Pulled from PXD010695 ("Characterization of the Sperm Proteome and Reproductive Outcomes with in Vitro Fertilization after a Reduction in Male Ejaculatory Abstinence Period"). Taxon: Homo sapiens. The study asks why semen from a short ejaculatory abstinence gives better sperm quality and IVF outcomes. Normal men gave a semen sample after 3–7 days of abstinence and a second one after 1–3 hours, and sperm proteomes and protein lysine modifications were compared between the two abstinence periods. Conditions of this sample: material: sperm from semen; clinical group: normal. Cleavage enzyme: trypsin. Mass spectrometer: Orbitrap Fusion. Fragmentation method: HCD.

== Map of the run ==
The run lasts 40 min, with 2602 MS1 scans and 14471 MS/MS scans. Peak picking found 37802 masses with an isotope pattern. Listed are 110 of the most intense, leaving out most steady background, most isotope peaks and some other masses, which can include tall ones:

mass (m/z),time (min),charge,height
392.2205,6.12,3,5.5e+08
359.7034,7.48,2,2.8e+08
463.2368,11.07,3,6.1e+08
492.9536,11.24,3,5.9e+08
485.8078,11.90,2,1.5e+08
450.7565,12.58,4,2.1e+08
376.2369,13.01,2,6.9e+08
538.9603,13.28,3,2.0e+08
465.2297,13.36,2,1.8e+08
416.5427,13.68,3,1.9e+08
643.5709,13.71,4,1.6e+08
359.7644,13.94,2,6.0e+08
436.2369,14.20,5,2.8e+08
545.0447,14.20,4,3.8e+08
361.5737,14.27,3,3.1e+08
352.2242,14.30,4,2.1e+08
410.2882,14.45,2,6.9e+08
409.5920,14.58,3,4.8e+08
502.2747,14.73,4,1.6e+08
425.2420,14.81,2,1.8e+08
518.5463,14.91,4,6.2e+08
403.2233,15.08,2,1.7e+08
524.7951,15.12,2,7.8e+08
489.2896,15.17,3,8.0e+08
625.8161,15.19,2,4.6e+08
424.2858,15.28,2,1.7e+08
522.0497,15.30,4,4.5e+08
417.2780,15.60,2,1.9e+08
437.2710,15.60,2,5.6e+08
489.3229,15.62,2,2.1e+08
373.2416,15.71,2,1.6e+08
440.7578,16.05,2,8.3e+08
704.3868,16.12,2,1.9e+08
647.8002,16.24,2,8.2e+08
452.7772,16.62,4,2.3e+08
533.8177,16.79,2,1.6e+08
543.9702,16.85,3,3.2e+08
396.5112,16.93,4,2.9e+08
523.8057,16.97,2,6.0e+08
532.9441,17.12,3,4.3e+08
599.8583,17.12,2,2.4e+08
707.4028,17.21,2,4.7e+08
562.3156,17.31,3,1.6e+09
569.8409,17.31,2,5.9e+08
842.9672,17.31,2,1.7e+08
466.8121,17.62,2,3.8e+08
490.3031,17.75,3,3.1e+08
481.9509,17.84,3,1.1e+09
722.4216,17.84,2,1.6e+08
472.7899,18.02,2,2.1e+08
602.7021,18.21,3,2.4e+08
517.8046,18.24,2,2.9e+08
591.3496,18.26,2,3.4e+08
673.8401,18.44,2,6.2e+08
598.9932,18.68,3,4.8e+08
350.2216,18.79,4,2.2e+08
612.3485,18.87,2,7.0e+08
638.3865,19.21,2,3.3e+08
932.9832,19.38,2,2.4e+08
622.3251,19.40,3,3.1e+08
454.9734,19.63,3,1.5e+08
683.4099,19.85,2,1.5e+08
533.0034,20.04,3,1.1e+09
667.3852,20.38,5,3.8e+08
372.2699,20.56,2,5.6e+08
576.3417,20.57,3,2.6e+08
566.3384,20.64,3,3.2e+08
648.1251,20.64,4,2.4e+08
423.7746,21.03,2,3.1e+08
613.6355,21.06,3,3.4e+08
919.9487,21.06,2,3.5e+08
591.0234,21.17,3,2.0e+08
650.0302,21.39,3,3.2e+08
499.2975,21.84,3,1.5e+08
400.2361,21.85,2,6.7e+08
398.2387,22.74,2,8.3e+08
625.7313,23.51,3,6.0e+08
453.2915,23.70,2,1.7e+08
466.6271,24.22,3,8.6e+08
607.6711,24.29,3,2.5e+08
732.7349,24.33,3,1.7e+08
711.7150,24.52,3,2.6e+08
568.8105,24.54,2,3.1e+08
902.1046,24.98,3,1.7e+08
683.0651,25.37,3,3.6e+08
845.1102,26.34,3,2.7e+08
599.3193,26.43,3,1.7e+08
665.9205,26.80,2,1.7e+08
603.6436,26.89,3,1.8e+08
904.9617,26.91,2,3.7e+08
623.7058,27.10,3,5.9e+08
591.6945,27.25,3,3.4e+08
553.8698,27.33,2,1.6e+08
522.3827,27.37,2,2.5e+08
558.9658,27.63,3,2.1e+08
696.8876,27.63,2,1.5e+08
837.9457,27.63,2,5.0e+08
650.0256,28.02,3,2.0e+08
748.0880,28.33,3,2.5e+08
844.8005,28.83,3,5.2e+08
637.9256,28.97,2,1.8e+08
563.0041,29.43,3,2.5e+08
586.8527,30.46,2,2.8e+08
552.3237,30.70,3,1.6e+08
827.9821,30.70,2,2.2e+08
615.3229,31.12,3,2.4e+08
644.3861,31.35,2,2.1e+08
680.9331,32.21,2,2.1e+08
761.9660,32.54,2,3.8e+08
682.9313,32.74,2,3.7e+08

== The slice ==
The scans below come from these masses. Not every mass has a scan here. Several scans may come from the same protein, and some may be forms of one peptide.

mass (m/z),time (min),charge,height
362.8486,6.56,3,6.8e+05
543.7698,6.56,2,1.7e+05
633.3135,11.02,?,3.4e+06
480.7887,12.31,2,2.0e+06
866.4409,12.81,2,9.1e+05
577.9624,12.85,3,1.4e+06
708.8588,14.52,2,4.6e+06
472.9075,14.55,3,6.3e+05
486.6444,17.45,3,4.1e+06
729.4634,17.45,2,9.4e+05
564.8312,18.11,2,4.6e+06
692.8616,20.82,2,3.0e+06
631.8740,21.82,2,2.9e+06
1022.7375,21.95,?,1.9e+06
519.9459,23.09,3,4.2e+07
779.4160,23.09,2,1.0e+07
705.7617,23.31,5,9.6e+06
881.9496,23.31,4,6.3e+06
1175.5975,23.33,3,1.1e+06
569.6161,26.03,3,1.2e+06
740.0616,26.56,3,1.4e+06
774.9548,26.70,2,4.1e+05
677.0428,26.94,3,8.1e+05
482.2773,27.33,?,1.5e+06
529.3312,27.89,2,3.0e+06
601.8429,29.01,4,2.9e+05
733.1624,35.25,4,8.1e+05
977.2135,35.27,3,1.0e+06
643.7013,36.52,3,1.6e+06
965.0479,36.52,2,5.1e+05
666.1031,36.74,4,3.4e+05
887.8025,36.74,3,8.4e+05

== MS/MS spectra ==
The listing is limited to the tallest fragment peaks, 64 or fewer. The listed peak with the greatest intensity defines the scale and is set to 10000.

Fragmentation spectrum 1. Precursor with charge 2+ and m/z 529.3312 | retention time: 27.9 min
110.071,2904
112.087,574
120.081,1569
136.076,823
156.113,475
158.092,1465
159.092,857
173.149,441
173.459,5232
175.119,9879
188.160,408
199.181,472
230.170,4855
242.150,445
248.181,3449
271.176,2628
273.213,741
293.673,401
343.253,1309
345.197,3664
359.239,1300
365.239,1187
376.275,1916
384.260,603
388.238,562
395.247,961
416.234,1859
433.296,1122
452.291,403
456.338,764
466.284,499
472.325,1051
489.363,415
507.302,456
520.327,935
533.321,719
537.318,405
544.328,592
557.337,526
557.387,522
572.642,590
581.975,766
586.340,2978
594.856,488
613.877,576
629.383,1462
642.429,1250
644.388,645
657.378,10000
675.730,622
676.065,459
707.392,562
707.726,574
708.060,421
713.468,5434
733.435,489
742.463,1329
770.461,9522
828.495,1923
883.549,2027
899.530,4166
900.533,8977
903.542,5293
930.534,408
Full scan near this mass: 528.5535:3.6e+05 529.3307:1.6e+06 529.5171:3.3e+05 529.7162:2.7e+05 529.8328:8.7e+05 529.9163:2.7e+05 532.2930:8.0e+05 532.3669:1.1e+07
Peak labels:
m/z 657.378: b5
m/z 175.119: y1
m/z 770.461: b6
m/z 713.468: y7
m/z 230.170: cleaved tag
m/z 345.197: b1
m/z 586.340: b4
m/z 271.176: y2-NH3
m/z 883.549: b7
m/z 416.234: b2
m/z 158.092: y1-NH3
m/z 629.383: a5
m/z 742.463: a6
m/z 642.429: y6
m/z 472.325: y4
m/z 520.327: parent-H2O^2
m/z 384.260: y3-NH3
m/z 112.087: imm R-NH3
m/z 388.238: a2
m/z 242.150: internal-ALG
Peptide: (+229.16)-DALGALLR, very high, 98%
Protein: Vacuolar fusion protein MON1 homolog B (MON1B, Q7L1V2)

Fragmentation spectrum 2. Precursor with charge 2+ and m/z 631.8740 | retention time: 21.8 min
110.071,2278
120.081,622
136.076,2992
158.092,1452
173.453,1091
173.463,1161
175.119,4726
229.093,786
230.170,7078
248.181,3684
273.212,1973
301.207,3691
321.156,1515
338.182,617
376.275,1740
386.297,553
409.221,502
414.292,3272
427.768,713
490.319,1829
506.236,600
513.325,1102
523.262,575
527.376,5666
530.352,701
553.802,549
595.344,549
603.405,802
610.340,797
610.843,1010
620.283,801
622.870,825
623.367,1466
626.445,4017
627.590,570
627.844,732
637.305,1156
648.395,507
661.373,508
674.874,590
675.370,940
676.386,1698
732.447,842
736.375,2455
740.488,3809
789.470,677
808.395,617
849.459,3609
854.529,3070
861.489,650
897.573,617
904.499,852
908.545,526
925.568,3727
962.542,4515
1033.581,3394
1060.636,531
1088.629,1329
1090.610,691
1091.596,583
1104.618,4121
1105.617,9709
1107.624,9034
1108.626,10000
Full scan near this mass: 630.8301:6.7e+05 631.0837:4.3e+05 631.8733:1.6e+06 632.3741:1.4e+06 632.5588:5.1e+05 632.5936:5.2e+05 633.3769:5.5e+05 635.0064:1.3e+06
Peak labels:
m/z 230.170: cleaved tag
m/z 527.376: b3
m/z 175.119: y1
m/z 962.542: y8
m/z 626.445: b4
m/z 740.488: b5
m/z 925.568: b7
m/z 301.207: b1
m/z 849.459: y7
m/z 414.292: b2
m/z 854.529: b6
m/z 136.076: imm Y
m/z 736.375: y6
m/z 273.212: a1
m/z 321.156: y2-NH3
m/z 623.367: parent-NH3^2
m/z 158.092: y1-NH3
m/z 1088.629: b8
m/z 637.305: y5
m/z 622.870: parent-H2O^2
m/z 620.283: y5-NH3
m/z 229.093: internal-NN
m/z 338.182: y2
m/z 897.573: a7
m/z 506.236: y4-NH3
m/z 523.262: y4
m/z 386.297: a2
m/z 1060.636: a8
m/z 908.545: b7-NH3
m/z 409.221: y3
Peptide: (+229.16)-ALLVNNAYR, very high, 99%
Protein: Serine/threonine kinase-like domain-containing protein STKLD1 (STKLD1, Q8NE28)

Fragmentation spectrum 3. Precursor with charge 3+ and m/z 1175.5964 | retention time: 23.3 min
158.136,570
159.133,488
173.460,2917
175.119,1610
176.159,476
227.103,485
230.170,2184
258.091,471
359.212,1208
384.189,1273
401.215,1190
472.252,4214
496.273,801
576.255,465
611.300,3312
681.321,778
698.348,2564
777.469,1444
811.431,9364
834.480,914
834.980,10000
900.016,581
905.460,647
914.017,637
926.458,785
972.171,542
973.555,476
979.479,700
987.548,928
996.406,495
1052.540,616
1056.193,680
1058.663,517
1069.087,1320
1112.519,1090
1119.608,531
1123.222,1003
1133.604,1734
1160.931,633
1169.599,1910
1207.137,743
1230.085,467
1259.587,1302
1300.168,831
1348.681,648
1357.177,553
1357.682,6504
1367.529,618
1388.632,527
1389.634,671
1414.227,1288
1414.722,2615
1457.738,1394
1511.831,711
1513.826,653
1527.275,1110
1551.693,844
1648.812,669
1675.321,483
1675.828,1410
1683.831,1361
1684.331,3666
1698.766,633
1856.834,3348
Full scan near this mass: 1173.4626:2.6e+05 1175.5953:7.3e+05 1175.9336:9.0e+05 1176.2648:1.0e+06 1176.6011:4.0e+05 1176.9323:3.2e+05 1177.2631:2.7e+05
Peak labels:
m/z 834.980: b8^2
m/z 811.431: y7
m/z 1357.682: b17^2
m/z 472.252: y4
m/z 1856.834: y16
m/z 611.300: b3
m/z 1414.722: b18^2+i
m/z 698.348: y6
m/z 230.170: cleaved tag
m/z 1169.599: parent-H2O^3
m/z 1133.604: b13^2
m/z 175.119: y1
m/z 777.469: b7^2
m/z 1675.828: b23^2
m/z 1457.738: y21^2
m/z 1069.087: b12^2
m/z 1259.587: y11
m/z 1414.227: b18^2
m/z 384.189: y3-NH3
m/z 359.212: b1
m/z 401.215: y3
m/z 1527.275: b20^2
m/z 1112.519: y10
m/z 987.548: b11^2
m/z 1551.693: y13
m/z 1300.168: b16^2
m/z 496.273: b2
m/z 926.458: y8
m/z 681.321: y6-NH3
m/z 1207.137: b14^2
m/z 1056.193: y23^3
m/z 1389.634: y12+i
m/z 1348.681: b17-H2O^2
m/z 914.017: b10^2
m/z 1698.766: y14
m/z 972.171: y21^3
m/z 1388.632: y12
m/z 227.103: internal-PE
Peptide: (+229.16)-EHDVK(+229.16)K(+229.16)EDGTFYEFGEDIPEAPER, very high, 99%
Protein: Asparagine--tRNA ligase, cytoplasmic (NARS1, O43776)

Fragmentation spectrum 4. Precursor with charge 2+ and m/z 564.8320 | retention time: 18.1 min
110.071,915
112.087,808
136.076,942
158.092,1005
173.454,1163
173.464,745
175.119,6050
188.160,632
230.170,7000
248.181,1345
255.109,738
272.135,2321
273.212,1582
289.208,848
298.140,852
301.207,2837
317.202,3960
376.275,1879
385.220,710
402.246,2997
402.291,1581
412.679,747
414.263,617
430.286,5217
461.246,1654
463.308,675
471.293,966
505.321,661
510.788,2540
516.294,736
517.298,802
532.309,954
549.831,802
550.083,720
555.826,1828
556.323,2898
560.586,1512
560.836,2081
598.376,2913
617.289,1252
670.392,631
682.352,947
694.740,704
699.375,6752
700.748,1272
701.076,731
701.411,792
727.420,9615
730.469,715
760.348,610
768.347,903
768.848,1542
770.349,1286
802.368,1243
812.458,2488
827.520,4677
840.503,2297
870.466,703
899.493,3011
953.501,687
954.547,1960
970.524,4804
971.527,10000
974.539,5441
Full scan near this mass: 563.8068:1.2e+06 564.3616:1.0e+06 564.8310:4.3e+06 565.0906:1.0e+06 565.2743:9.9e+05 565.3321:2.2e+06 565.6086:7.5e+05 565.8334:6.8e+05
Peak labels:
m/z 727.420: b5
m/z 230.170: cleaved tag
m/z 699.375: y6
m/z 175.119: y1
m/z 430.286: b2
m/z 317.202: b1
m/z 402.246: y3
m/z 598.376: b4
m/z 556.323: parent-NH3^2
m/z 812.458: y7
m/z 272.135: y2-NH3
m/z 840.503: b6
m/z 954.547: b7
m/z 555.826: parent-H2O^2
m/z 402.291: a2
m/z 158.092: y1-NH3
m/z 682.352: y6-NH3
m/z 298.140: internal-PAE
m/z 289.208: a1
m/z 112.087: imm R-NH3
m/z 385.220: y3-NH3
Peptide: (+229.16)-SLPAEINR, very high, 99%
Protein: Leucine-rich repeat-containing protein 40 (LRRC40, Q9H9A6)

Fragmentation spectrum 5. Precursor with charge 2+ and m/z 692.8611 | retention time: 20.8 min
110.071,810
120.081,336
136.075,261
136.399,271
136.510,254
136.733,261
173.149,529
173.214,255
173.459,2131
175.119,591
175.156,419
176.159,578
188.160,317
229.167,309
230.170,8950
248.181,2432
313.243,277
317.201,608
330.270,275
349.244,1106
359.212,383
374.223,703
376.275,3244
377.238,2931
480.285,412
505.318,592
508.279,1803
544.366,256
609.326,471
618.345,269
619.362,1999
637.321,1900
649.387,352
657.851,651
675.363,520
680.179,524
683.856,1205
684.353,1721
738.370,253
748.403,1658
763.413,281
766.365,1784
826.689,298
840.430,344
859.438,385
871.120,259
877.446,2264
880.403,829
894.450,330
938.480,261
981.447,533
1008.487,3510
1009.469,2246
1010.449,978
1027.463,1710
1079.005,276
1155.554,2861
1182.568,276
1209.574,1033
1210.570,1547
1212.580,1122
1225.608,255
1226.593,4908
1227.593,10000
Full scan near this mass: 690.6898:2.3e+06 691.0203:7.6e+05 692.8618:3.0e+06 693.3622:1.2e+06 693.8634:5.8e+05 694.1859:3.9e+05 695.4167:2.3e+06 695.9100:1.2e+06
Peak labels:
m/z 230.170: cleaved tag
m/z 1008.487: y6
m/z 376.275: y1
m/z 377.238: b1
m/z 877.446: y5
m/z 619.362: y3
m/z 637.321: b3
m/z 508.279: b2
m/z 766.365: b4
m/z 684.353: parent-NH3^2
m/z 748.403: y4
m/z 683.856: parent-H2O^2
m/z 349.244: a1
m/z 880.403: b5
m/z 505.318: y2
m/z 609.326: a3
m/z 480.285: a2
m/z 859.438: y5-H2O
m/z 120.081: imm F
m/z 738.370: a4
Peptide: (+229.16)-FMEENEK(+229.16), very high, 99%
Protein: B-cell receptor-associated protein 29 (BCAP29, Q9UHQ4)

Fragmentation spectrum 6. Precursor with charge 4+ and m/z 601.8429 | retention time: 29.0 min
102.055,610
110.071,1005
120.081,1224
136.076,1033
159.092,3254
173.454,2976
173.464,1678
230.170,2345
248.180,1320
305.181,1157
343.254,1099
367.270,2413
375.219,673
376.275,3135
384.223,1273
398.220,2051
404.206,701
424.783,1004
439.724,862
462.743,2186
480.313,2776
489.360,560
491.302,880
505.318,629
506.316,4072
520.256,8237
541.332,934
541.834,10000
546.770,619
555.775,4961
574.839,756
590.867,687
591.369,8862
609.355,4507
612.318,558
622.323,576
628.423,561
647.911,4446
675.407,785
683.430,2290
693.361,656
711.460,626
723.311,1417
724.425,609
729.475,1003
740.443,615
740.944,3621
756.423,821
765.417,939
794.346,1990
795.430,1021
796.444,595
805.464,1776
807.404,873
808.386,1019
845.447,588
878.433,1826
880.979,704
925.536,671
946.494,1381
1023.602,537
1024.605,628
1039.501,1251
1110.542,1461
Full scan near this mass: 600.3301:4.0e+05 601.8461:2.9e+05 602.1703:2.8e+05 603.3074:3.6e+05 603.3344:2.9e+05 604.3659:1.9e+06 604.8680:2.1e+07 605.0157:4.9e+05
Peak labels:
m/z 541.834: y5^2
m/z 591.369: y6^2
m/z 520.256: b6^2
m/z 555.775: b7^2
m/z 609.355: b3
m/z 647.911: y7^2
m/z 506.316: y4^2
m/z 740.944: y9^2
m/z 159.092: imm W
m/z 376.275: y1
m/z 480.313: b2
m/z 367.270: y2^2
m/z 230.170: cleaved tag
m/z 683.430: y8^2
m/z 462.743: b5^2
m/z 398.220: b4^2
m/z 805.464: y10^2
m/z 1110.542: b7
m/z 1039.501: b6
m/z 305.181: b3^2
m/z 343.254: b1
m/z 136.076: imm Y
m/z 795.430: b4
m/z 110.071: imm H
m/z 424.783: y3^2
m/z 546.770: b7-H2O^2
m/z 102.055: imm E
m/z 612.318: b8^2
Peptide: (+229.16)-LHEWEDALVAYDK(+229.16)K(+229.16), very high, 99%
Protein: Serine/threonine-protein kinase mTOR (MTOR, P42345)

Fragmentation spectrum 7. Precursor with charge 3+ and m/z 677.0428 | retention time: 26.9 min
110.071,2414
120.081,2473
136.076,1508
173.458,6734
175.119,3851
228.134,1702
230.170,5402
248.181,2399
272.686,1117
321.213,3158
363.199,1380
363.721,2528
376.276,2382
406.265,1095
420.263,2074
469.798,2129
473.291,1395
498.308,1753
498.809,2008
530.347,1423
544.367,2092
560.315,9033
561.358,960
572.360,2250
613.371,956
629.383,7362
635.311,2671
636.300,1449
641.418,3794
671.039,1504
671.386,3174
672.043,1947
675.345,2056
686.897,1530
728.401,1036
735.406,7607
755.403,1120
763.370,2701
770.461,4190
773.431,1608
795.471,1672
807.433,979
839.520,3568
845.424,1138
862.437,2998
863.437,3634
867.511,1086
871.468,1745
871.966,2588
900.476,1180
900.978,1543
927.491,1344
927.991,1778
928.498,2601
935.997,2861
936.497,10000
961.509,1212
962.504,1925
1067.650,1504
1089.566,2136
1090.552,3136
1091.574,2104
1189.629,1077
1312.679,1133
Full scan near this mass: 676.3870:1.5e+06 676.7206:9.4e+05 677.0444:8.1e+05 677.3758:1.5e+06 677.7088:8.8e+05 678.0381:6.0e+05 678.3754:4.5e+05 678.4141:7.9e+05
Peak labels:
m/z 560.315: y5
m/z 735.406: b9^2
m/z 230.170: cleaved tag
m/z 175.119: y1
m/z 871.966: y13^2
m/z 120.081: imm F
m/z 675.345: y6
m/z 871.468: b12^2
m/z 671.039: parent-H2O^3
m/z 406.265: a2
m/z 807.433: b11^2
m/z 613.371: b7^2
Peptide: (+229.16)-GFFSSLK(+229.16)EN(+0.98)GSQLR, very high, 99%
Protein: Endoplasmic reticulum aminopeptidase 1 (ERAP1, Q9NZ08)

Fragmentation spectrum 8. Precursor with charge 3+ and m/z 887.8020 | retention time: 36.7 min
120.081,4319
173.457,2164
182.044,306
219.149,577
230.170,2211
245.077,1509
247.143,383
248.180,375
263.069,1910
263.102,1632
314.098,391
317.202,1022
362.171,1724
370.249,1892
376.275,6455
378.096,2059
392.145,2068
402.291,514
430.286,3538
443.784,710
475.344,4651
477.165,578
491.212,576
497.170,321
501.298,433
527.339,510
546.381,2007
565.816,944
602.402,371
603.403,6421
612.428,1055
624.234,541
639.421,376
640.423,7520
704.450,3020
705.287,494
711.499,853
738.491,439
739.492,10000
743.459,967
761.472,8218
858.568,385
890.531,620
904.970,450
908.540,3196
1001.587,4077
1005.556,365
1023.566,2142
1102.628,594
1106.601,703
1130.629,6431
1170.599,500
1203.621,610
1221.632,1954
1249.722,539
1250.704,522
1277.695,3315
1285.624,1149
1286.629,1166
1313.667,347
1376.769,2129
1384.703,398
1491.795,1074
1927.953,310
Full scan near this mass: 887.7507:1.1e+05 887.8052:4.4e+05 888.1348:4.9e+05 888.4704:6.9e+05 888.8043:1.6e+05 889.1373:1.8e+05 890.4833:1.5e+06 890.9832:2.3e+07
Peak labels:
m/z 739.492: b5
m/z 761.472: y6
m/z 640.423: b4
m/z 376.275: y1
m/z 1130.629: b8
m/z 603.403: y4
m/z 475.344: y2
m/z 120.081: imm F
m/z 1001.587: b7
m/z 430.286: b2
m/z 1277.695: b9
m/z 908.540: y7
m/z 704.450: y5
m/z 230.170: cleaved tag
m/z 1023.566: y8
m/z 1376.769: b10
m/z 392.145: internal-FDE
m/z 378.096: internal-DM(+15.99)D
m/z 546.381: y3
m/z 1221.632: y10-CH4SO
m/z 263.069: internal-DM(+15.99)
m/z 362.171: internal-VFD
m/z 263.102: internal-FD
m/z 245.077: internal-DE
m/z 1286.629: y10+i
m/z 1285.624: y10
m/z 1491.795: b11
m/z 612.428: a4
m/z 317.202: b1
m/z 743.459: y6-H2O
m/z 711.499: a5
m/z 1106.601: y9-CH4SO
m/z 890.531: y7-H2O
m/z 1102.628: a8
m/z 477.165: internal-VDM(+15.99)D
m/z 219.149: internal-VF-CO
m/z 491.212: internal-VFDE
m/z 402.291: a2
m/z 527.339: b3
m/z 1170.599: y9
m/z 1384.703: y11
m/z 247.143: internal-VF
m/z 1005.556: y8-H2O
Peptide: (+229.16)-SLPIVFDEFVDM(+15.99)DFGTGAVK(+229.16), very high, 99%
Protein: Valine--tRNA ligase (VARS1, P26640)

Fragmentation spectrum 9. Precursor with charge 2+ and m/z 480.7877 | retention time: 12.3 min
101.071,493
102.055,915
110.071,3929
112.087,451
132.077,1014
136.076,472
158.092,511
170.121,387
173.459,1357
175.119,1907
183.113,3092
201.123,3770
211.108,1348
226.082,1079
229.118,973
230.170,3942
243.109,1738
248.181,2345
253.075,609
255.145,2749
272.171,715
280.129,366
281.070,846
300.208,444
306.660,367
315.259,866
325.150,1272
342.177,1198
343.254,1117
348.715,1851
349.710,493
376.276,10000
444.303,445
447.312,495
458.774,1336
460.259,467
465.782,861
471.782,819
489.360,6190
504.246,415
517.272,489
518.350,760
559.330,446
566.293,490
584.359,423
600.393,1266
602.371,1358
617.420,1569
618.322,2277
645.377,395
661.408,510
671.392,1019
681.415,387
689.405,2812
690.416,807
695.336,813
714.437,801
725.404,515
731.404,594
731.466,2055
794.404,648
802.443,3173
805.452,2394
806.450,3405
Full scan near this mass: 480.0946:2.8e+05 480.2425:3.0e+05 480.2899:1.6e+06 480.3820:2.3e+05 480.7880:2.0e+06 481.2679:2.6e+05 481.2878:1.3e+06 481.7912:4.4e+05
Peak labels:
m/z 230.170: cleaved tag
m/z 689.405: b5
m/z 255.145: y2-NH3
m/z 618.322: y6
m/z 175.119: y1
m/z 602.371: b4
m/z 342.177: y3-NH3
m/z 343.254: b1
m/z 671.392: b5-H2O
m/z 315.259: a1
m/z 471.782: parent-H2O^2
m/z 272.171: y2
m/z 158.092: y1-NH3
m/z 661.408: a5
m/z 517.272: y5
m/z 112.087: imm R-NH3
m/z 444.303: b2
m/z 584.359: b4-H2O
Peptide: (+229.16)-ITGTSPR, very high, 99%
Protein: Matrix-remodeling-associated protein 5 (MXRA5, Q9NR99)

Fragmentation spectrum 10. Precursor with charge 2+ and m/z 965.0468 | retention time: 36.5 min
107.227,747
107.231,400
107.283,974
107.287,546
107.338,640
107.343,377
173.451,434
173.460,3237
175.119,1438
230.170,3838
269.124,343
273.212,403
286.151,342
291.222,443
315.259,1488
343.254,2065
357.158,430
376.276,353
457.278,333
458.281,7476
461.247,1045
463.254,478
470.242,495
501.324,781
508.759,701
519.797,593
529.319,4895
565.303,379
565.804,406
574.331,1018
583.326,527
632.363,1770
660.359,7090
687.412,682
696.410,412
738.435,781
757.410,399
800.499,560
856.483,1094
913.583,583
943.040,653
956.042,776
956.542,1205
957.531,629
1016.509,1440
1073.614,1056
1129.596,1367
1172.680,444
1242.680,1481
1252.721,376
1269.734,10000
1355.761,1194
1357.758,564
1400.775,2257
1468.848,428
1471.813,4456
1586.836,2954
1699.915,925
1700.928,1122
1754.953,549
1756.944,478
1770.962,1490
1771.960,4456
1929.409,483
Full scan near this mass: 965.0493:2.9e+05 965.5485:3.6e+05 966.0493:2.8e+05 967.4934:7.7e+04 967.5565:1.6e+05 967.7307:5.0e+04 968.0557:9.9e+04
Peak labels:
m/z 1269.734: y11
m/z 458.281: b2
m/z 660.359: b4
m/z 529.319: b3
m/z 1471.813: y13
m/z 230.170: cleaved tag
m/z 1586.836: y14
m/z 1400.775: y12
m/z 343.254: b1
m/z 632.363: a4
m/z 315.259: a1
m/z 1242.680: b9
m/z 1016.509: b7
m/z 175.119: y1
m/z 1129.596: b8
m/z 956.542: parent-NH3^2
m/z 1355.761: b10
m/z 856.483: b6
m/z 1073.614: y9
m/z 461.247: y4
m/z 574.331: y5
m/z 501.324: a3
m/z 956.042: parent-H2O^2
m/z 687.412: y6
m/z 913.583: y8
m/z 800.499: y7
m/z 583.326: internal-PVC(+57.02)LL
m/z 470.242: internal-PVC(+57.02)L
m/z 1172.680: y10
m/z 357.158: internal-PVC(+57.02)
m/z 1468.848: b11
m/z 696.410: internal-PVC(+57.02)LLL
m/z 757.410: b5
m/z 286.151: y2-NH3
Peptide: (+229.16)-LDAMPVC(+57.02)LLLLGTQR, very high, 99%
Protein: Vacuolar fusion protein MON1 homolog B (MON1B, Q7L1V2)

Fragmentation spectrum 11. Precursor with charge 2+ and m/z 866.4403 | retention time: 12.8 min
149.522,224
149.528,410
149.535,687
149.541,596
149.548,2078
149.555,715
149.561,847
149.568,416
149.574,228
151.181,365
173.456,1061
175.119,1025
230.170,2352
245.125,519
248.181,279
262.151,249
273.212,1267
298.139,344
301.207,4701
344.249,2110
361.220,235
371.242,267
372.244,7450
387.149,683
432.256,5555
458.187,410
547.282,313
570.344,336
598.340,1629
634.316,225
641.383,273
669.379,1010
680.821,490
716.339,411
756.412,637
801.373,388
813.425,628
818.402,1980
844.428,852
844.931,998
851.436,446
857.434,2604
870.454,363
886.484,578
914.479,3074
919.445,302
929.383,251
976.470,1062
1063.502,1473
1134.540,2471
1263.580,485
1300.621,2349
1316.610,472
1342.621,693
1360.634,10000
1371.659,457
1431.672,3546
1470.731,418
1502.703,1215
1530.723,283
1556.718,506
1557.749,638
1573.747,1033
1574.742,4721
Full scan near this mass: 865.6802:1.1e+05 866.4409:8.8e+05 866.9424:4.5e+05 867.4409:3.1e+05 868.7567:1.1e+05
Peak labels:
m/z 1360.634: y14
m/z 372.244: b2
m/z 432.256: y4
m/z 301.207: b1
m/z 1431.672: y15
m/z 914.479: b8
m/z 857.434: parent-H2O^2
m/z 1134.540: y12
m/z 230.170: cleaved tag
m/z 1300.621: b12
m/z 344.249: a2
m/z 818.402: y8
m/z 598.340: b4
m/z 1063.502: y11
m/z 273.212: a1
m/z 976.470: y10
m/z 175.119: y1
m/z 669.379: b5
m/z 1342.621: y14-H2O
m/z 387.149: internal-PSSD
m/z 1557.749: b15
m/z 756.412: b6
m/z 813.425: b7
m/z 886.484: a8
m/z 245.125: y2-NH3
m/z 680.821: y14^2
m/z 1263.580: y13
m/z 1371.659: b13
m/z 1470.731: b14
m/z 716.339: y15^2
m/z 458.187: internal-PSSDA
m/z 801.373: y8-NH3
m/z 298.139: internal-APE
m/z 570.344: a4
m/z 547.282: y5
m/z 919.445: y9
m/z 641.383: a5
m/z 262.151: y2
m/z 361.220: y3
m/z 634.316: y6
Peptide: (+229.16)-AAPEASGTPSSDAVSR, very high, 99%
Protein: Coronin-1A (CORO1A, P31146)

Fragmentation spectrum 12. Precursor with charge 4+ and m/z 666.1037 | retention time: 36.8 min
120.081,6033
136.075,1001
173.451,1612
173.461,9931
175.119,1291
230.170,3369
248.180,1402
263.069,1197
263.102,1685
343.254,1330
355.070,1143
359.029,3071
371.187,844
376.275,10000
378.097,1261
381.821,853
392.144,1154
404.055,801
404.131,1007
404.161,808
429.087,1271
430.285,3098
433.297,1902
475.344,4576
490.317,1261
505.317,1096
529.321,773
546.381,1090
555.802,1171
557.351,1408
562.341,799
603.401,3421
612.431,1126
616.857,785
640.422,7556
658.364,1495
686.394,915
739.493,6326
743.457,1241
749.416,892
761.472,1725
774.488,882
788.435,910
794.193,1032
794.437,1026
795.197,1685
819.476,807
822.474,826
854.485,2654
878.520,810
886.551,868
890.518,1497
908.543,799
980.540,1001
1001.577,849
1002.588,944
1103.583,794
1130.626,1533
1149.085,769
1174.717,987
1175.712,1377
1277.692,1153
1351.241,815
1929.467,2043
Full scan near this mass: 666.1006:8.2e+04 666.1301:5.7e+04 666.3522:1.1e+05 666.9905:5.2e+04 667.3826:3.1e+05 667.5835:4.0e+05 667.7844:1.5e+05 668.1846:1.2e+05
The same neutral mass as scan 8, at another charge and at about the same time. The peaks in common include scan 8's b8, b9, y1, y2, y3, y4, y6 and y7.
Peak labels:
m/z 376.275: y1
m/z 640.422: b4
m/z 739.493: b5
m/z 120.081: imm F
m/z 475.344: y2
m/z 603.401: y4
m/z 230.170: cleaved tag
m/z 430.285: b2
m/z 761.472: y6
m/z 263.102: internal-FD
m/z 1130.626: b8
m/z 378.097: internal-DM(+15.99)D
m/z 743.457: y6-H2O
m/z 263.069: internal-DM(+15.99)
m/z 392.144: internal-FDE
m/z 1277.692: b9
m/z 612.431: a4
m/z 546.381: y3
m/z 1002.588: b7+i
m/z 886.551: b6
m/z 1001.577: b7
m/z 908.543: y7
Peptide: (+229.16)-SLPIVFDEFVDM(+15.99)DFGTGAVK(+229.16), very high, 98%
Protein: Valine--tRNA ligase (VARS1, P26640)

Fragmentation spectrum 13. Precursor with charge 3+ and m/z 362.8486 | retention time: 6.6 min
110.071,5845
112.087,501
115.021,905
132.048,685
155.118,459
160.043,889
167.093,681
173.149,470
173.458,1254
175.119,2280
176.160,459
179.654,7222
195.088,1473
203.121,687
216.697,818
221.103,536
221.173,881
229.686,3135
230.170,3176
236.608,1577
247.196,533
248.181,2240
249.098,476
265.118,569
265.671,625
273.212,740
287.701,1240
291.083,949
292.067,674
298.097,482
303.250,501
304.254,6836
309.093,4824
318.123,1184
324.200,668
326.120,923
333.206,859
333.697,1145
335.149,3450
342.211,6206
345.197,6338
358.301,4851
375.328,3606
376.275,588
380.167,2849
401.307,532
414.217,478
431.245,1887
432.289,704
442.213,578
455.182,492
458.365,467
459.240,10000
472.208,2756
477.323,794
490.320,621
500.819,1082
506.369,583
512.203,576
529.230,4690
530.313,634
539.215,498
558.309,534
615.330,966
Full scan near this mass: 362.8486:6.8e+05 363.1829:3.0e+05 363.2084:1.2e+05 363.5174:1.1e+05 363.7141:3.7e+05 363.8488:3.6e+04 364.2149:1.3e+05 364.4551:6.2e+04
Peak labels:
m/z 459.240: b2
m/z 345.197: b1
m/z 110.071: imm H
m/z 529.230: y4
m/z 335.149: y2
m/z 230.170: cleaved tag
m/z 472.208: y3
m/z 175.119: y1
m/z 431.245: a2
m/z 236.608: y3^2
m/z 318.123: y2-NH3
m/z 615.330: b4
m/z 530.313: a3
m/z 442.213: b2-NH3
m/z 512.203: y4-NH3
m/z 265.118: y4^2
m/z 558.309: b3
m/z 112.087: imm R-NH3
m/z 455.182: y3-NH3
Peptide: (+229.16)-N(+0.98)NVGHC(+57.02)R, very high, 98%
Protein: Beta-defensin 125 (DEFB125, Q8N687)

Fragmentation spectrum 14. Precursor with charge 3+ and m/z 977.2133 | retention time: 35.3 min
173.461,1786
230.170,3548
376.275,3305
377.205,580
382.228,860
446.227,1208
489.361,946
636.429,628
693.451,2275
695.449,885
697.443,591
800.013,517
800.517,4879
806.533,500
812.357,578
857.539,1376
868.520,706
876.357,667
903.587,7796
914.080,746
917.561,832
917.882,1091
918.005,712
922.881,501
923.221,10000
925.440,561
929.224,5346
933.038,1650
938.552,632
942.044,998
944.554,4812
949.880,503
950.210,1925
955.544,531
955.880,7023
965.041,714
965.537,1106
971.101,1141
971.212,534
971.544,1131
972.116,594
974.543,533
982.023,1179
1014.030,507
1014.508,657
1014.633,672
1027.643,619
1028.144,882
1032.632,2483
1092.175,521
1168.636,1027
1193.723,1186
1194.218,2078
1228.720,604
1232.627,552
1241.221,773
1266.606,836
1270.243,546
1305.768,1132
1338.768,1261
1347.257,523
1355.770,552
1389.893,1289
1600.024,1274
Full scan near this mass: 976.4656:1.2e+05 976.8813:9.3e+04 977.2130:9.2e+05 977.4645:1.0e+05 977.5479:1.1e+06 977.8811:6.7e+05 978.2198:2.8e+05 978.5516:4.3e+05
Peak labels:
m/z 903.587: y6
m/z 955.880: parent-CH4SO^3
m/z 800.517: y10^2
m/z 944.554: parent-H3PO4^3
m/z 230.170: cleaved tag
m/z 376.275: y1
m/z 1032.632: y7
m/z 693.451: y4
m/z 1194.218: y17^2+i
m/z 857.539: y11^2
m/z 1389.893: y8
m/z 1600.024: y10
m/z 446.227: b2-H3PO4
m/z 1193.723: y17^2
m/z 971.101: y13^2
m/z 971.544: parent-NH3^3
m/z 965.537: b13-H3PO4^2+i
m/z 489.361: y2
m/z 695.449: y8^2
m/z 1028.144: y14^2+i
m/z 1266.606: b9-CH4SO
m/z 914.080: y12^2
m/z 965.041: b13-H3PO4^2
m/z 876.357: b5
m/z 636.429: y3
m/z 1027.643: y14^2
m/z 697.443: internal-PLK(+229.16)E
m/z 377.205: b1
m/z 812.357: b5-CH4SO
m/z 925.440: b6-CH4SO
m/z 1232.627: b9-H3PO4
m/z 971.212: parent-H2O^3
m/z 1014.030: b13^2
m/z 806.533: y5
Peptide: (+229.16)-M(+15.99)S(+79.97)GFQINLNPLK(+229.16)EPLGFIK(+229.16), very high, 98%
Protein: Synaptophysin-like protein 1 (SYPL1, Q16563)

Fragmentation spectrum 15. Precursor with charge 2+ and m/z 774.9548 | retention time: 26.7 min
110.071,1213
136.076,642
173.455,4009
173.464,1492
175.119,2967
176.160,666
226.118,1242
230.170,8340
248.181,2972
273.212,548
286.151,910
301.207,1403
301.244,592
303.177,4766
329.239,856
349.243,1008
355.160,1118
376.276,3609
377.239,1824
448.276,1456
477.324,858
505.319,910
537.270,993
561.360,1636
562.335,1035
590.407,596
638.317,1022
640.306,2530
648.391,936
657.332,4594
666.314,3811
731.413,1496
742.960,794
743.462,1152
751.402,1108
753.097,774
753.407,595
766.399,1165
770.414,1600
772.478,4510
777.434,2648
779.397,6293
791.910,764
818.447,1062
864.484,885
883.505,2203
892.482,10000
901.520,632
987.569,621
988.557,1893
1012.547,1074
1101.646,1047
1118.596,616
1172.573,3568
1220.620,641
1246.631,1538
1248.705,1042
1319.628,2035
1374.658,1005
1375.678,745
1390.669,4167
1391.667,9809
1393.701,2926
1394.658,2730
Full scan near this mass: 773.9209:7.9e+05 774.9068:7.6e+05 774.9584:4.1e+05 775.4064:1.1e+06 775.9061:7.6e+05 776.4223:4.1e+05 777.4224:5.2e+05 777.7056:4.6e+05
Peak labels:
m/z 230.170: cleaved tag
m/z 772.478: y5
m/z 376.276: y1
m/z 777.434: b5
m/z 883.505: y6-H2O
m/z 988.557: y7
m/z 561.360: b3
m/z 448.276: b2
m/z 301.207: b1
m/z 1248.705: y9
m/z 562.335: y3
m/z 648.391: b4
m/z 505.319: y2
m/z 901.520: y6
m/z 987.569: b7
m/z 273.212: a1
Peptide: (+229.16)-AFLSEPIGEK(+229.16), very high, 99%
Protein: Barrier-to-autointegration factor-like protein (BANF2, Q9H503)

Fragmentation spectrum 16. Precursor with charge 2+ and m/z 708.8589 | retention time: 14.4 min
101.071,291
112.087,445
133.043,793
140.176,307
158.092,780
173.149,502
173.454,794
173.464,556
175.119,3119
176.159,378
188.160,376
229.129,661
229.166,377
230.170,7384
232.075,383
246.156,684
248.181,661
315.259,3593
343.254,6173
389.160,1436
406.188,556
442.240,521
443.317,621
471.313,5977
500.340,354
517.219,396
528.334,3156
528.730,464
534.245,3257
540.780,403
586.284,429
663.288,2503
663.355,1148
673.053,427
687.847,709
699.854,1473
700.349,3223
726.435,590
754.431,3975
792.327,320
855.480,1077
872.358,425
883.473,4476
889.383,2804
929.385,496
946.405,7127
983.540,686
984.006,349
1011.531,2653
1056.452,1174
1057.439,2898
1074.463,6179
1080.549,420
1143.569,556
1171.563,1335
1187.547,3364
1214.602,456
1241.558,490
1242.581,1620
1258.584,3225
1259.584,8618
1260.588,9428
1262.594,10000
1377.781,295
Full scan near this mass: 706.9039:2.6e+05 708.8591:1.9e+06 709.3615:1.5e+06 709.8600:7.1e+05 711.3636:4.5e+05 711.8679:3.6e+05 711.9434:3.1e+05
Peak labels:
m/z 230.170: cleaved tag
m/z 946.405: y8
m/z 1074.463: y9
m/z 343.254: b1
m/z 471.313: b2
m/z 883.473: b6
m/z 754.431: b5
m/z 315.259: a1
m/z 534.245: y4
m/z 700.349: parent-NH3^2
m/z 528.334: b3
m/z 175.119: y1
m/z 1057.439: y9-NH3
m/z 889.383: y7
m/z 1011.531: b7
m/z 663.288: y5
m/z 699.854: parent-H2O^2
m/z 389.160: y3-NH3
m/z 1171.563: b8
m/z 1056.452: y9-H2O
m/z 855.480: a6
m/z 133.043: imm C(cam)
m/z 158.092: y1-NH3
m/z 983.540: a7
m/z 246.156: y2
m/z 229.129: y2-NH3
m/z 443.317: a2
m/z 726.435: a5
m/z 1143.569: a8
m/z 406.188: y3
m/z 929.385: y8-NH3
m/z 528.730: y9-H2O^2
m/z 112.087: imm R-NH3
m/z 872.358: y7-NH3
m/z 517.219: y4-NH3
m/z 232.075: internal-C(+57.02)A
m/z 500.340: a3
m/z 792.327: y6
m/z 101.071: imm Q
Peptide: (+229.16)-LQGPEEQC(+57.02)AR, very high, 99%
Protein: Neurotrypsin (PRSS12, P56730)

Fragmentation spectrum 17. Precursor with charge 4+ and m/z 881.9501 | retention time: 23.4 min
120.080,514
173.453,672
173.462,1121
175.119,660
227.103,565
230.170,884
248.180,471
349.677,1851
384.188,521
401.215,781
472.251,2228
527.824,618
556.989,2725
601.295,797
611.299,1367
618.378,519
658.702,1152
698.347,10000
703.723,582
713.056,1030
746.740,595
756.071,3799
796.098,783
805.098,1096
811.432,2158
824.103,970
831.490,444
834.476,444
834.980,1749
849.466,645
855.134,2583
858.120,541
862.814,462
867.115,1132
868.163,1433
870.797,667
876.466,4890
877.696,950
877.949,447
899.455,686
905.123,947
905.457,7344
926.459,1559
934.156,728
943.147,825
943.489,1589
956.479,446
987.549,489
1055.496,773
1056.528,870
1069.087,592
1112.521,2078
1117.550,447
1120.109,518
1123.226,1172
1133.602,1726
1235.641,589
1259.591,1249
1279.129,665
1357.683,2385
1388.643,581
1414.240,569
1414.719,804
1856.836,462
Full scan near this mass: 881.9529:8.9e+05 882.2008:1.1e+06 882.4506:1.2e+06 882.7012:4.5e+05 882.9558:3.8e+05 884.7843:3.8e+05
The same neutral mass as scan 3, at another charge and at about the same time. Recurring here: that scan's y4, y6, y7, y8, y10, y11, y12 and y16.
Peak labels:
m/z 698.347: y6
m/z 905.457: b17^3
m/z 756.071: b13^3
m/z 556.989: b8^3
m/z 1357.683: b17^2
m/z 472.251: y4
m/z 811.432: y7
m/z 1112.521: y10
m/z 349.677: y6^2
m/z 834.980: b8^2
m/z 1133.602: b13^2
m/z 943.489: b18^3+i
m/z 926.459: y8
m/z 611.299: b3
m/z 1259.591: y11
m/z 658.702: b11^3
m/z 867.115: b16^3
m/z 805.098: b14^3
m/z 713.056: b12^3
m/z 824.103: b15^3
m/z 877.696: parent-NH3^4
m/z 230.170: cleaved tag
m/z 943.147: b18^3
m/z 601.295: y5
m/z 401.215: y3
m/z 1055.496: y9
m/z 175.119: y1
m/z 1069.087: b12^2
m/z 1235.641: b15^2
m/z 1388.643: y12
m/z 227.103: internal-PE
m/z 384.188: y3-NH3
m/z 120.080: imm F
m/z 987.549: b11^2
m/z 1856.836: y16
m/z 877.949: parent-NH3^4+i
Peptide: (+229.16)-EHDVK(+229.16)K(+229.16)EDGTFYEFGEDIPEAPER, very high, 99%
Protein: Asparagine--tRNA ligase, cytoplasmic (NARS1, O43776)

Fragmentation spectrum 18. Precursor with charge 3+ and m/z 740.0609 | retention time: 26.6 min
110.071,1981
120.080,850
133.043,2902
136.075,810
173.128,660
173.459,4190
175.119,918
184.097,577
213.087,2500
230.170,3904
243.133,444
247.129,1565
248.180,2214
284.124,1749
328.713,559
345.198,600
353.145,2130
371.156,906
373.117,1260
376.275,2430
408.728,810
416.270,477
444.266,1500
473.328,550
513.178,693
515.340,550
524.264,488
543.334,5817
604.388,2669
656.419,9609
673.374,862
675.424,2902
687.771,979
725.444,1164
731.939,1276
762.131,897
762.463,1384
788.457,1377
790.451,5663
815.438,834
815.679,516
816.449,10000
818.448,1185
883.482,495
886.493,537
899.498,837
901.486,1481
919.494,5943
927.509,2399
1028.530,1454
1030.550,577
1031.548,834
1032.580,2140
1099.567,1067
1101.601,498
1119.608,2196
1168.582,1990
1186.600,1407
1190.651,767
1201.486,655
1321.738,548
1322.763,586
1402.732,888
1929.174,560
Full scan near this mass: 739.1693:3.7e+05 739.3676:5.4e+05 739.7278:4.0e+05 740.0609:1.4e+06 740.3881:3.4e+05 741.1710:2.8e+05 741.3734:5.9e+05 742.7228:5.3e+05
Peak labels:
m/z 816.449: b5
m/z 656.419: b4
m/z 919.494: y5
m/z 543.334: b3
m/z 790.451: y4
m/z 230.170: cleaved tag
m/z 133.043: imm C(cam)
m/z 675.424: y3
m/z 604.388: y2
m/z 213.087: internal-PD
m/z 376.275: y1
m/z 1119.608: y7
m/z 1032.580: y6
m/z 1168.582: b9-H2O
m/z 284.124: internal-PDA
m/z 444.266: b2
m/z 901.486: y5-H2O
m/z 1028.530: b7
m/z 1186.600: b9
m/z 788.457: a5
m/z 373.117: internal-C(+57.02)PD
m/z 1099.567: b8
m/z 371.156: internal-PDAS
m/z 1402.732: y10
m/z 1190.651: y8
m/z 345.198: b1
m/z 515.340: a3
m/z 1101.601: y7-H2O
m/z 416.270: a2
m/z 243.133: internal-LE
Peptide: (+229.16)-DVVIC(+57.02)PDASLEDAK(+100.02)K(+229.16), high, 90%
Protein: Parkinson disease protein 7 (PARK7, Q99497)

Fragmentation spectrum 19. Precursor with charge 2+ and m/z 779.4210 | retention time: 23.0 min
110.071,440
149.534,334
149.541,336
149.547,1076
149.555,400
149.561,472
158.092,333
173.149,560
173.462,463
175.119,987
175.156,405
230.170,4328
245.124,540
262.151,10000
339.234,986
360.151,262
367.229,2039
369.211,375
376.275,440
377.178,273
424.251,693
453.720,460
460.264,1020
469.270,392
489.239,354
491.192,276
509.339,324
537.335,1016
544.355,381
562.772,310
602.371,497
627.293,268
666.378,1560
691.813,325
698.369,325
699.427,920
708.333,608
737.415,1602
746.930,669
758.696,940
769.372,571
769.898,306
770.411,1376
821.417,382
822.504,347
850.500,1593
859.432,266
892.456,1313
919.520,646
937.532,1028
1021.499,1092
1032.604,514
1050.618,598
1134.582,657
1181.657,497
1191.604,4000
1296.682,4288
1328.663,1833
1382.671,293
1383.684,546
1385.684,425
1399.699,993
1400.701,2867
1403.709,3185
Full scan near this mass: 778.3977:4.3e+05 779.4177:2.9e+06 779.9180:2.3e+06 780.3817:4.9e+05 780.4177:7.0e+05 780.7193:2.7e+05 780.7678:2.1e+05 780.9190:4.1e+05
Peak labels:
m/z 262.151: y2
m/z 230.170: cleaved tag
m/z 1296.682: b10
m/z 1191.604: y11
m/z 367.229: b1
m/z 737.415: b5
m/z 850.500: b6
m/z 666.378: b4
m/z 770.411: parent-H2O^2
m/z 892.456: y8
m/z 1021.499: y9
m/z 937.532: b7
m/z 460.264: b7-H2O^2
m/z 537.335: b3
m/z 175.119: y1
m/z 339.234: a1
m/z 424.251: b2
m/z 1134.582: y10
m/z 919.520: b7-H2O
m/z 708.333: y6
m/z 1050.618: b8
m/z 245.124: y2-NH3
m/z 1032.604: b8-H2O
m/z 1181.657: b9
m/z 110.071: imm H
m/z 469.270: b7^2
m/z 821.417: y7
m/z 822.504: a6
m/z 158.092: y1-NH3
m/z 509.339: a3
m/z 491.192: y4-NH3
m/z 377.178: y3
m/z 360.151: y3-NH3
Peptide: (+229.16)-HGLEAISIMDSR, high, 90%
Protein: Valine--tRNA ligase (VARS1, P26640)

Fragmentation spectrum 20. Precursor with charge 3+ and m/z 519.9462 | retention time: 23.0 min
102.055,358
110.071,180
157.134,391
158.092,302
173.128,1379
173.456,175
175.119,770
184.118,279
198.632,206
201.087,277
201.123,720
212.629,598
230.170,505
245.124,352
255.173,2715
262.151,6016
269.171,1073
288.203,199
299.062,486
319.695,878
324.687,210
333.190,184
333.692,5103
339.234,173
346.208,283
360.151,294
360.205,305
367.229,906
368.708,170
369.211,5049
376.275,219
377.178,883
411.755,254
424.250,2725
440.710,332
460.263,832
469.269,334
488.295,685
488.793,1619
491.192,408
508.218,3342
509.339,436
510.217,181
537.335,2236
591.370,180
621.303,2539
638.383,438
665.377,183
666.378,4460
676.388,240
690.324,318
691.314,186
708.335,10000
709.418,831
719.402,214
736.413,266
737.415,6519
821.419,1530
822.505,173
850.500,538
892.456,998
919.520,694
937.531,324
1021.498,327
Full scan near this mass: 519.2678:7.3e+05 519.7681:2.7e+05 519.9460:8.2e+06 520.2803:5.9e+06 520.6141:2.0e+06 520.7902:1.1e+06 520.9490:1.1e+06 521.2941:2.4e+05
Same neutral mass as scan 19, at another charge and at about the same time. Shared peaks include that scan's b7^2, y1, y2, y3, y6, y7, y8 and y9.
Peak labels:
m/z 708.335: y6
m/z 737.415: b5
m/z 262.151: y2
m/z 333.692: b4^2
m/z 369.211: b5^2
m/z 666.378: b4
m/z 508.218: y4
m/z 424.250: b2
m/z 621.303: y5
m/z 537.335: b3
m/z 821.419: y7
m/z 173.128: internal-IS-CO
m/z 269.171: b3^2
m/z 892.456: y8
m/z 367.229: b1
m/z 377.178: y3
m/z 460.263: b7-H2O^2
m/z 709.418: a5
m/z 175.119: y1
m/z 201.123: internal-IS
m/z 919.520: b7-H2O
m/z 212.629: b2^2
m/z 850.500: b6
m/z 230.170: cleaved tag
m/z 638.383: a4
m/z 509.339: a3
m/z 491.192: y4-NH3
m/z 102.055: imm E
m/z 245.124: y2-NH3
m/z 469.269: b7^2
m/z 1021.498: y9
m/z 937.531: b7
m/z 690.324: y6-H2O
m/z 360.205: b5-H2O^2
m/z 158.092: y1-NH3
m/z 360.151: y3-NH3
m/z 184.118: b1^2
m/z 201.087: internal-EA
m/z 719.402: b5-H2O
m/z 324.687: b4-H2O^2
m/z 691.314: y6-NH3
m/z 110.071: imm H
m/z 822.505: a6
m/z 339.234: a1
Peptide: (+229.16)-HGLEAISIMDSR, very high, 99%
Protein: Valine--tRNA ligase (VARS1, P26640)

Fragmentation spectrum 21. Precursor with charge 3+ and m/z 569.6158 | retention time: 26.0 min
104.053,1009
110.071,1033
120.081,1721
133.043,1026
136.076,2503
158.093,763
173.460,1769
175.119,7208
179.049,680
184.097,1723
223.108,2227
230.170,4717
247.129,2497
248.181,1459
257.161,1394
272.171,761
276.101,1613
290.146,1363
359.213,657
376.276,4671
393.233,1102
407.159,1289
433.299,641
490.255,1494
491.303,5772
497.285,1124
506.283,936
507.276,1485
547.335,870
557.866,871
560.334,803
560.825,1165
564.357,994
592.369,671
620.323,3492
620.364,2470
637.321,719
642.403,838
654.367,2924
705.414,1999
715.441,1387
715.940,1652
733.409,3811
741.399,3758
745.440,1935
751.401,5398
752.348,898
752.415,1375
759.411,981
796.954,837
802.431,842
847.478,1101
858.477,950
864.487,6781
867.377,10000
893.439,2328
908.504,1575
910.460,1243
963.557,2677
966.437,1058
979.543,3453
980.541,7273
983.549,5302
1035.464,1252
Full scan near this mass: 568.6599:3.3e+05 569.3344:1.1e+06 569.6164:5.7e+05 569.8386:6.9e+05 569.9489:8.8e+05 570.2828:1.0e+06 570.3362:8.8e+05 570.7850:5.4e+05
Peak labels:
m/z 867.377: b5
m/z 491.303: y2
m/z 230.170: cleaved tag
m/z 376.276: y1
m/z 741.399: y4
m/z 654.367: y3
m/z 136.076: imm Y
m/z 120.081: imm F
m/z 490.255: b2
m/z 1035.464: b7-H2O
m/z 966.437: b6
m/z 104.053: imm M
m/z 752.348: b4
m/z 637.321: b3
m/z 359.213: b1
Peptide: (+229.16)-EMFDDVSYDK(+229.16), very high, 99%
Protein: Endoplasmic reticulum aminopeptidase 1 (ERAP1, Q9NZ08)

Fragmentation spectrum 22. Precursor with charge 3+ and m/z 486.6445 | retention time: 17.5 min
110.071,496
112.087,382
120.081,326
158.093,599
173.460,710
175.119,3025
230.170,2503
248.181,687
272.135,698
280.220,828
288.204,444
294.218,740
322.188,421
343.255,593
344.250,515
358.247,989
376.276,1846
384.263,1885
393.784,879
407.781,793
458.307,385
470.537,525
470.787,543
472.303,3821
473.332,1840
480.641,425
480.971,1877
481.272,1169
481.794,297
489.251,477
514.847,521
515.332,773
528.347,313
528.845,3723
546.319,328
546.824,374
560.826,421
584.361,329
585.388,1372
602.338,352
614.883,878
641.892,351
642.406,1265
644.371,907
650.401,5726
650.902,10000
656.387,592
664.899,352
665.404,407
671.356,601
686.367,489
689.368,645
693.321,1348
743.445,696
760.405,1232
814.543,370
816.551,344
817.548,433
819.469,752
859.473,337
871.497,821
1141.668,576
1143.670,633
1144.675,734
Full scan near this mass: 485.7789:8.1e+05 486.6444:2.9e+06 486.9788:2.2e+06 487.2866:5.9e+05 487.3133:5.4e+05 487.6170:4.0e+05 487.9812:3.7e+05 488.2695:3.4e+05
Peak labels:
m/z 472.303: b4^2
m/z 528.845: b5^2
m/z 175.119: y1
m/z 230.170: cleaved tag
m/z 480.971: parent-NH3^3
m/z 585.388: b6^2
m/z 642.406: b7^2
m/z 358.247: b2^2
m/z 644.371: y5
m/z 871.497: y7
m/z 407.781: b3^2
m/z 515.332: y4
m/z 294.218: b1^2
m/z 272.135: y2-NH3
m/z 743.445: y6
m/z 158.093: y1-NH3
m/z 480.641: parent-H2O^3
m/z 112.087: imm R-NH3
Peptide: (+229.16)-K(+229.16)QVEILNR, very high, 99%
Protein: Epoxide hydrolase 1 (EPHX1, P07099)

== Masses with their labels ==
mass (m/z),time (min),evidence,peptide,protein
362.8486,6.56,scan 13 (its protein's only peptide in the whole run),(+229.16)-N(+0.98)NVGHC(+57.02)R,DEFB125 (rests on one peptide)
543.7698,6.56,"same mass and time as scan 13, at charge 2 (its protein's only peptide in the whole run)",(+229.16)-N(+0.98)NVGHC(+57.02)R,DEFB125 (rests on one peptide)
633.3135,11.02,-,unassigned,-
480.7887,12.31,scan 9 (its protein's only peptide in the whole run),(+229.16)-ITGTSPR,MXRA5 (rests on one peptide)
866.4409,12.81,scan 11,(+229.16)-AAPEASGTPSSDAVSR,CORO1A
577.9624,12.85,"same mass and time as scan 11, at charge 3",(+229.16)-AAPEASGTPSSDAVSR,CORO1A
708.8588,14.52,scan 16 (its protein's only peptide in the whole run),(+229.16)-LQGPEEQC(+57.02)AR,PRSS12 (rests on one peptide)
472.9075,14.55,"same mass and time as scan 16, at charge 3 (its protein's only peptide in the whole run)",(+229.16)-LQGPEEQC(+57.02)AR,PRSS12 (rests on one peptide)
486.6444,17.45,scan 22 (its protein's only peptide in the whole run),(+229.16)-K(+229.16)QVEILNR,EPHX1 (rests on one peptide)
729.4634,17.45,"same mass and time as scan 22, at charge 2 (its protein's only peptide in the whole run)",(+229.16)-K(+229.16)QVEILNR,EPHX1 (rests on one peptide)
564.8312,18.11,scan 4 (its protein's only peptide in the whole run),(+229.16)-SLPAEINR,LRRC40 (rests on one peptide)
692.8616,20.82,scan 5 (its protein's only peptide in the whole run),(+229.16)-FMEENEK(+229.16),BCAP29 (rests on one peptide)
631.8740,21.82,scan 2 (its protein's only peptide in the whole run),(+229.16)-ALLVNNAYR,STKLD1 (rests on one peptide)
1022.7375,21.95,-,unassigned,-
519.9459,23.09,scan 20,(+229.16)-HGLEAISIMDSR,VARS1
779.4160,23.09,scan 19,(+229.16)-HGLEAISIMDSR,VARS1
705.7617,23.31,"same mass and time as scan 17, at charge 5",(+229.16)-EHDVK(+229.16)K(+229.16)EDGTFYEFGEDIPEAPER,NARS1
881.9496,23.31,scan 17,(+229.16)-EHDVK(+229.16)K(+229.16)EDGTFYEFGEDIPEAPER,NARS1
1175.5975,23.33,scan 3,(+229.16)-EHDVK(+229.16)K(+229.16)EDGTFYEFGEDIPEAPER,NARS1
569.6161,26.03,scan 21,(+229.16)-EMFDDVSYDK(+229.16),ERAP1
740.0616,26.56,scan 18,(+229.16)-DVVIC(+57.02)PDASLEDAK(+100.02)K(+229.16),PARK7
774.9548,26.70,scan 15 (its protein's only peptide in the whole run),(+229.16)-AFLSEPIGEK(+229.16),BANF2 (rests on one peptide)
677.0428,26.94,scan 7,(+229.16)-GFFSSLK(+229.16)EN(+0.98)GSQLR,ERAP1
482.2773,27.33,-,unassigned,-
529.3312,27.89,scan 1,(+229.16)-DALGALLR,MON1B
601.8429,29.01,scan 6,(+229.16)-LHEWEDALVAYDK(+229.16)K(+229.16),MTOR
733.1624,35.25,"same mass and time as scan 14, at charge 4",(+229.16)-M(+15.99)S(+79.97)GFQINLNPLK(+229.16)EPLGFIK(+229.16),SYPL1
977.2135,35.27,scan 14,(+229.16)-M(+15.99)S(+79.97)GFQINLNPLK(+229.16)EPLGFIK(+229.16),SYPL1
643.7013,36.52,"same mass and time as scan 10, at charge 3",(+229.16)-LDAMPVC(+57.02)LLLLGTQR,MON1B
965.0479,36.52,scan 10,(+229.16)-LDAMPVC(+57.02)LLLLGTQR,MON1B
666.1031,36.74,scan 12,(+229.16)-SLPIVFDEFVDM(+15.99)DFGTGAVK(+229.16),VARS1
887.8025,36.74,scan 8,(+229.16)-SLPIVFDEFVDM(+15.99)DFGTGAVK(+229.16),VARS1

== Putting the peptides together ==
- Scans 1 and 10: 2 peptides of Vacuolar fusion protein MON1 homolog B (MON1B, Q7L1V2). These scans cover residues 259-266 and 343-357 of its 547 residues.
- Scans 7 and 21: 2 peptides of Endoplasmic reticulum aminopeptidase 1 (ERAP1, Q9NZ08). These scans cover residues 431-440 and 893-906 of its 941 residues.
- Scans 8, 12, 19 and 20: 2 peptides of Valine--tRNA ligase (VARS1, P26640). These scans cover residues 572-591 and 607-618 of its 1264 residues.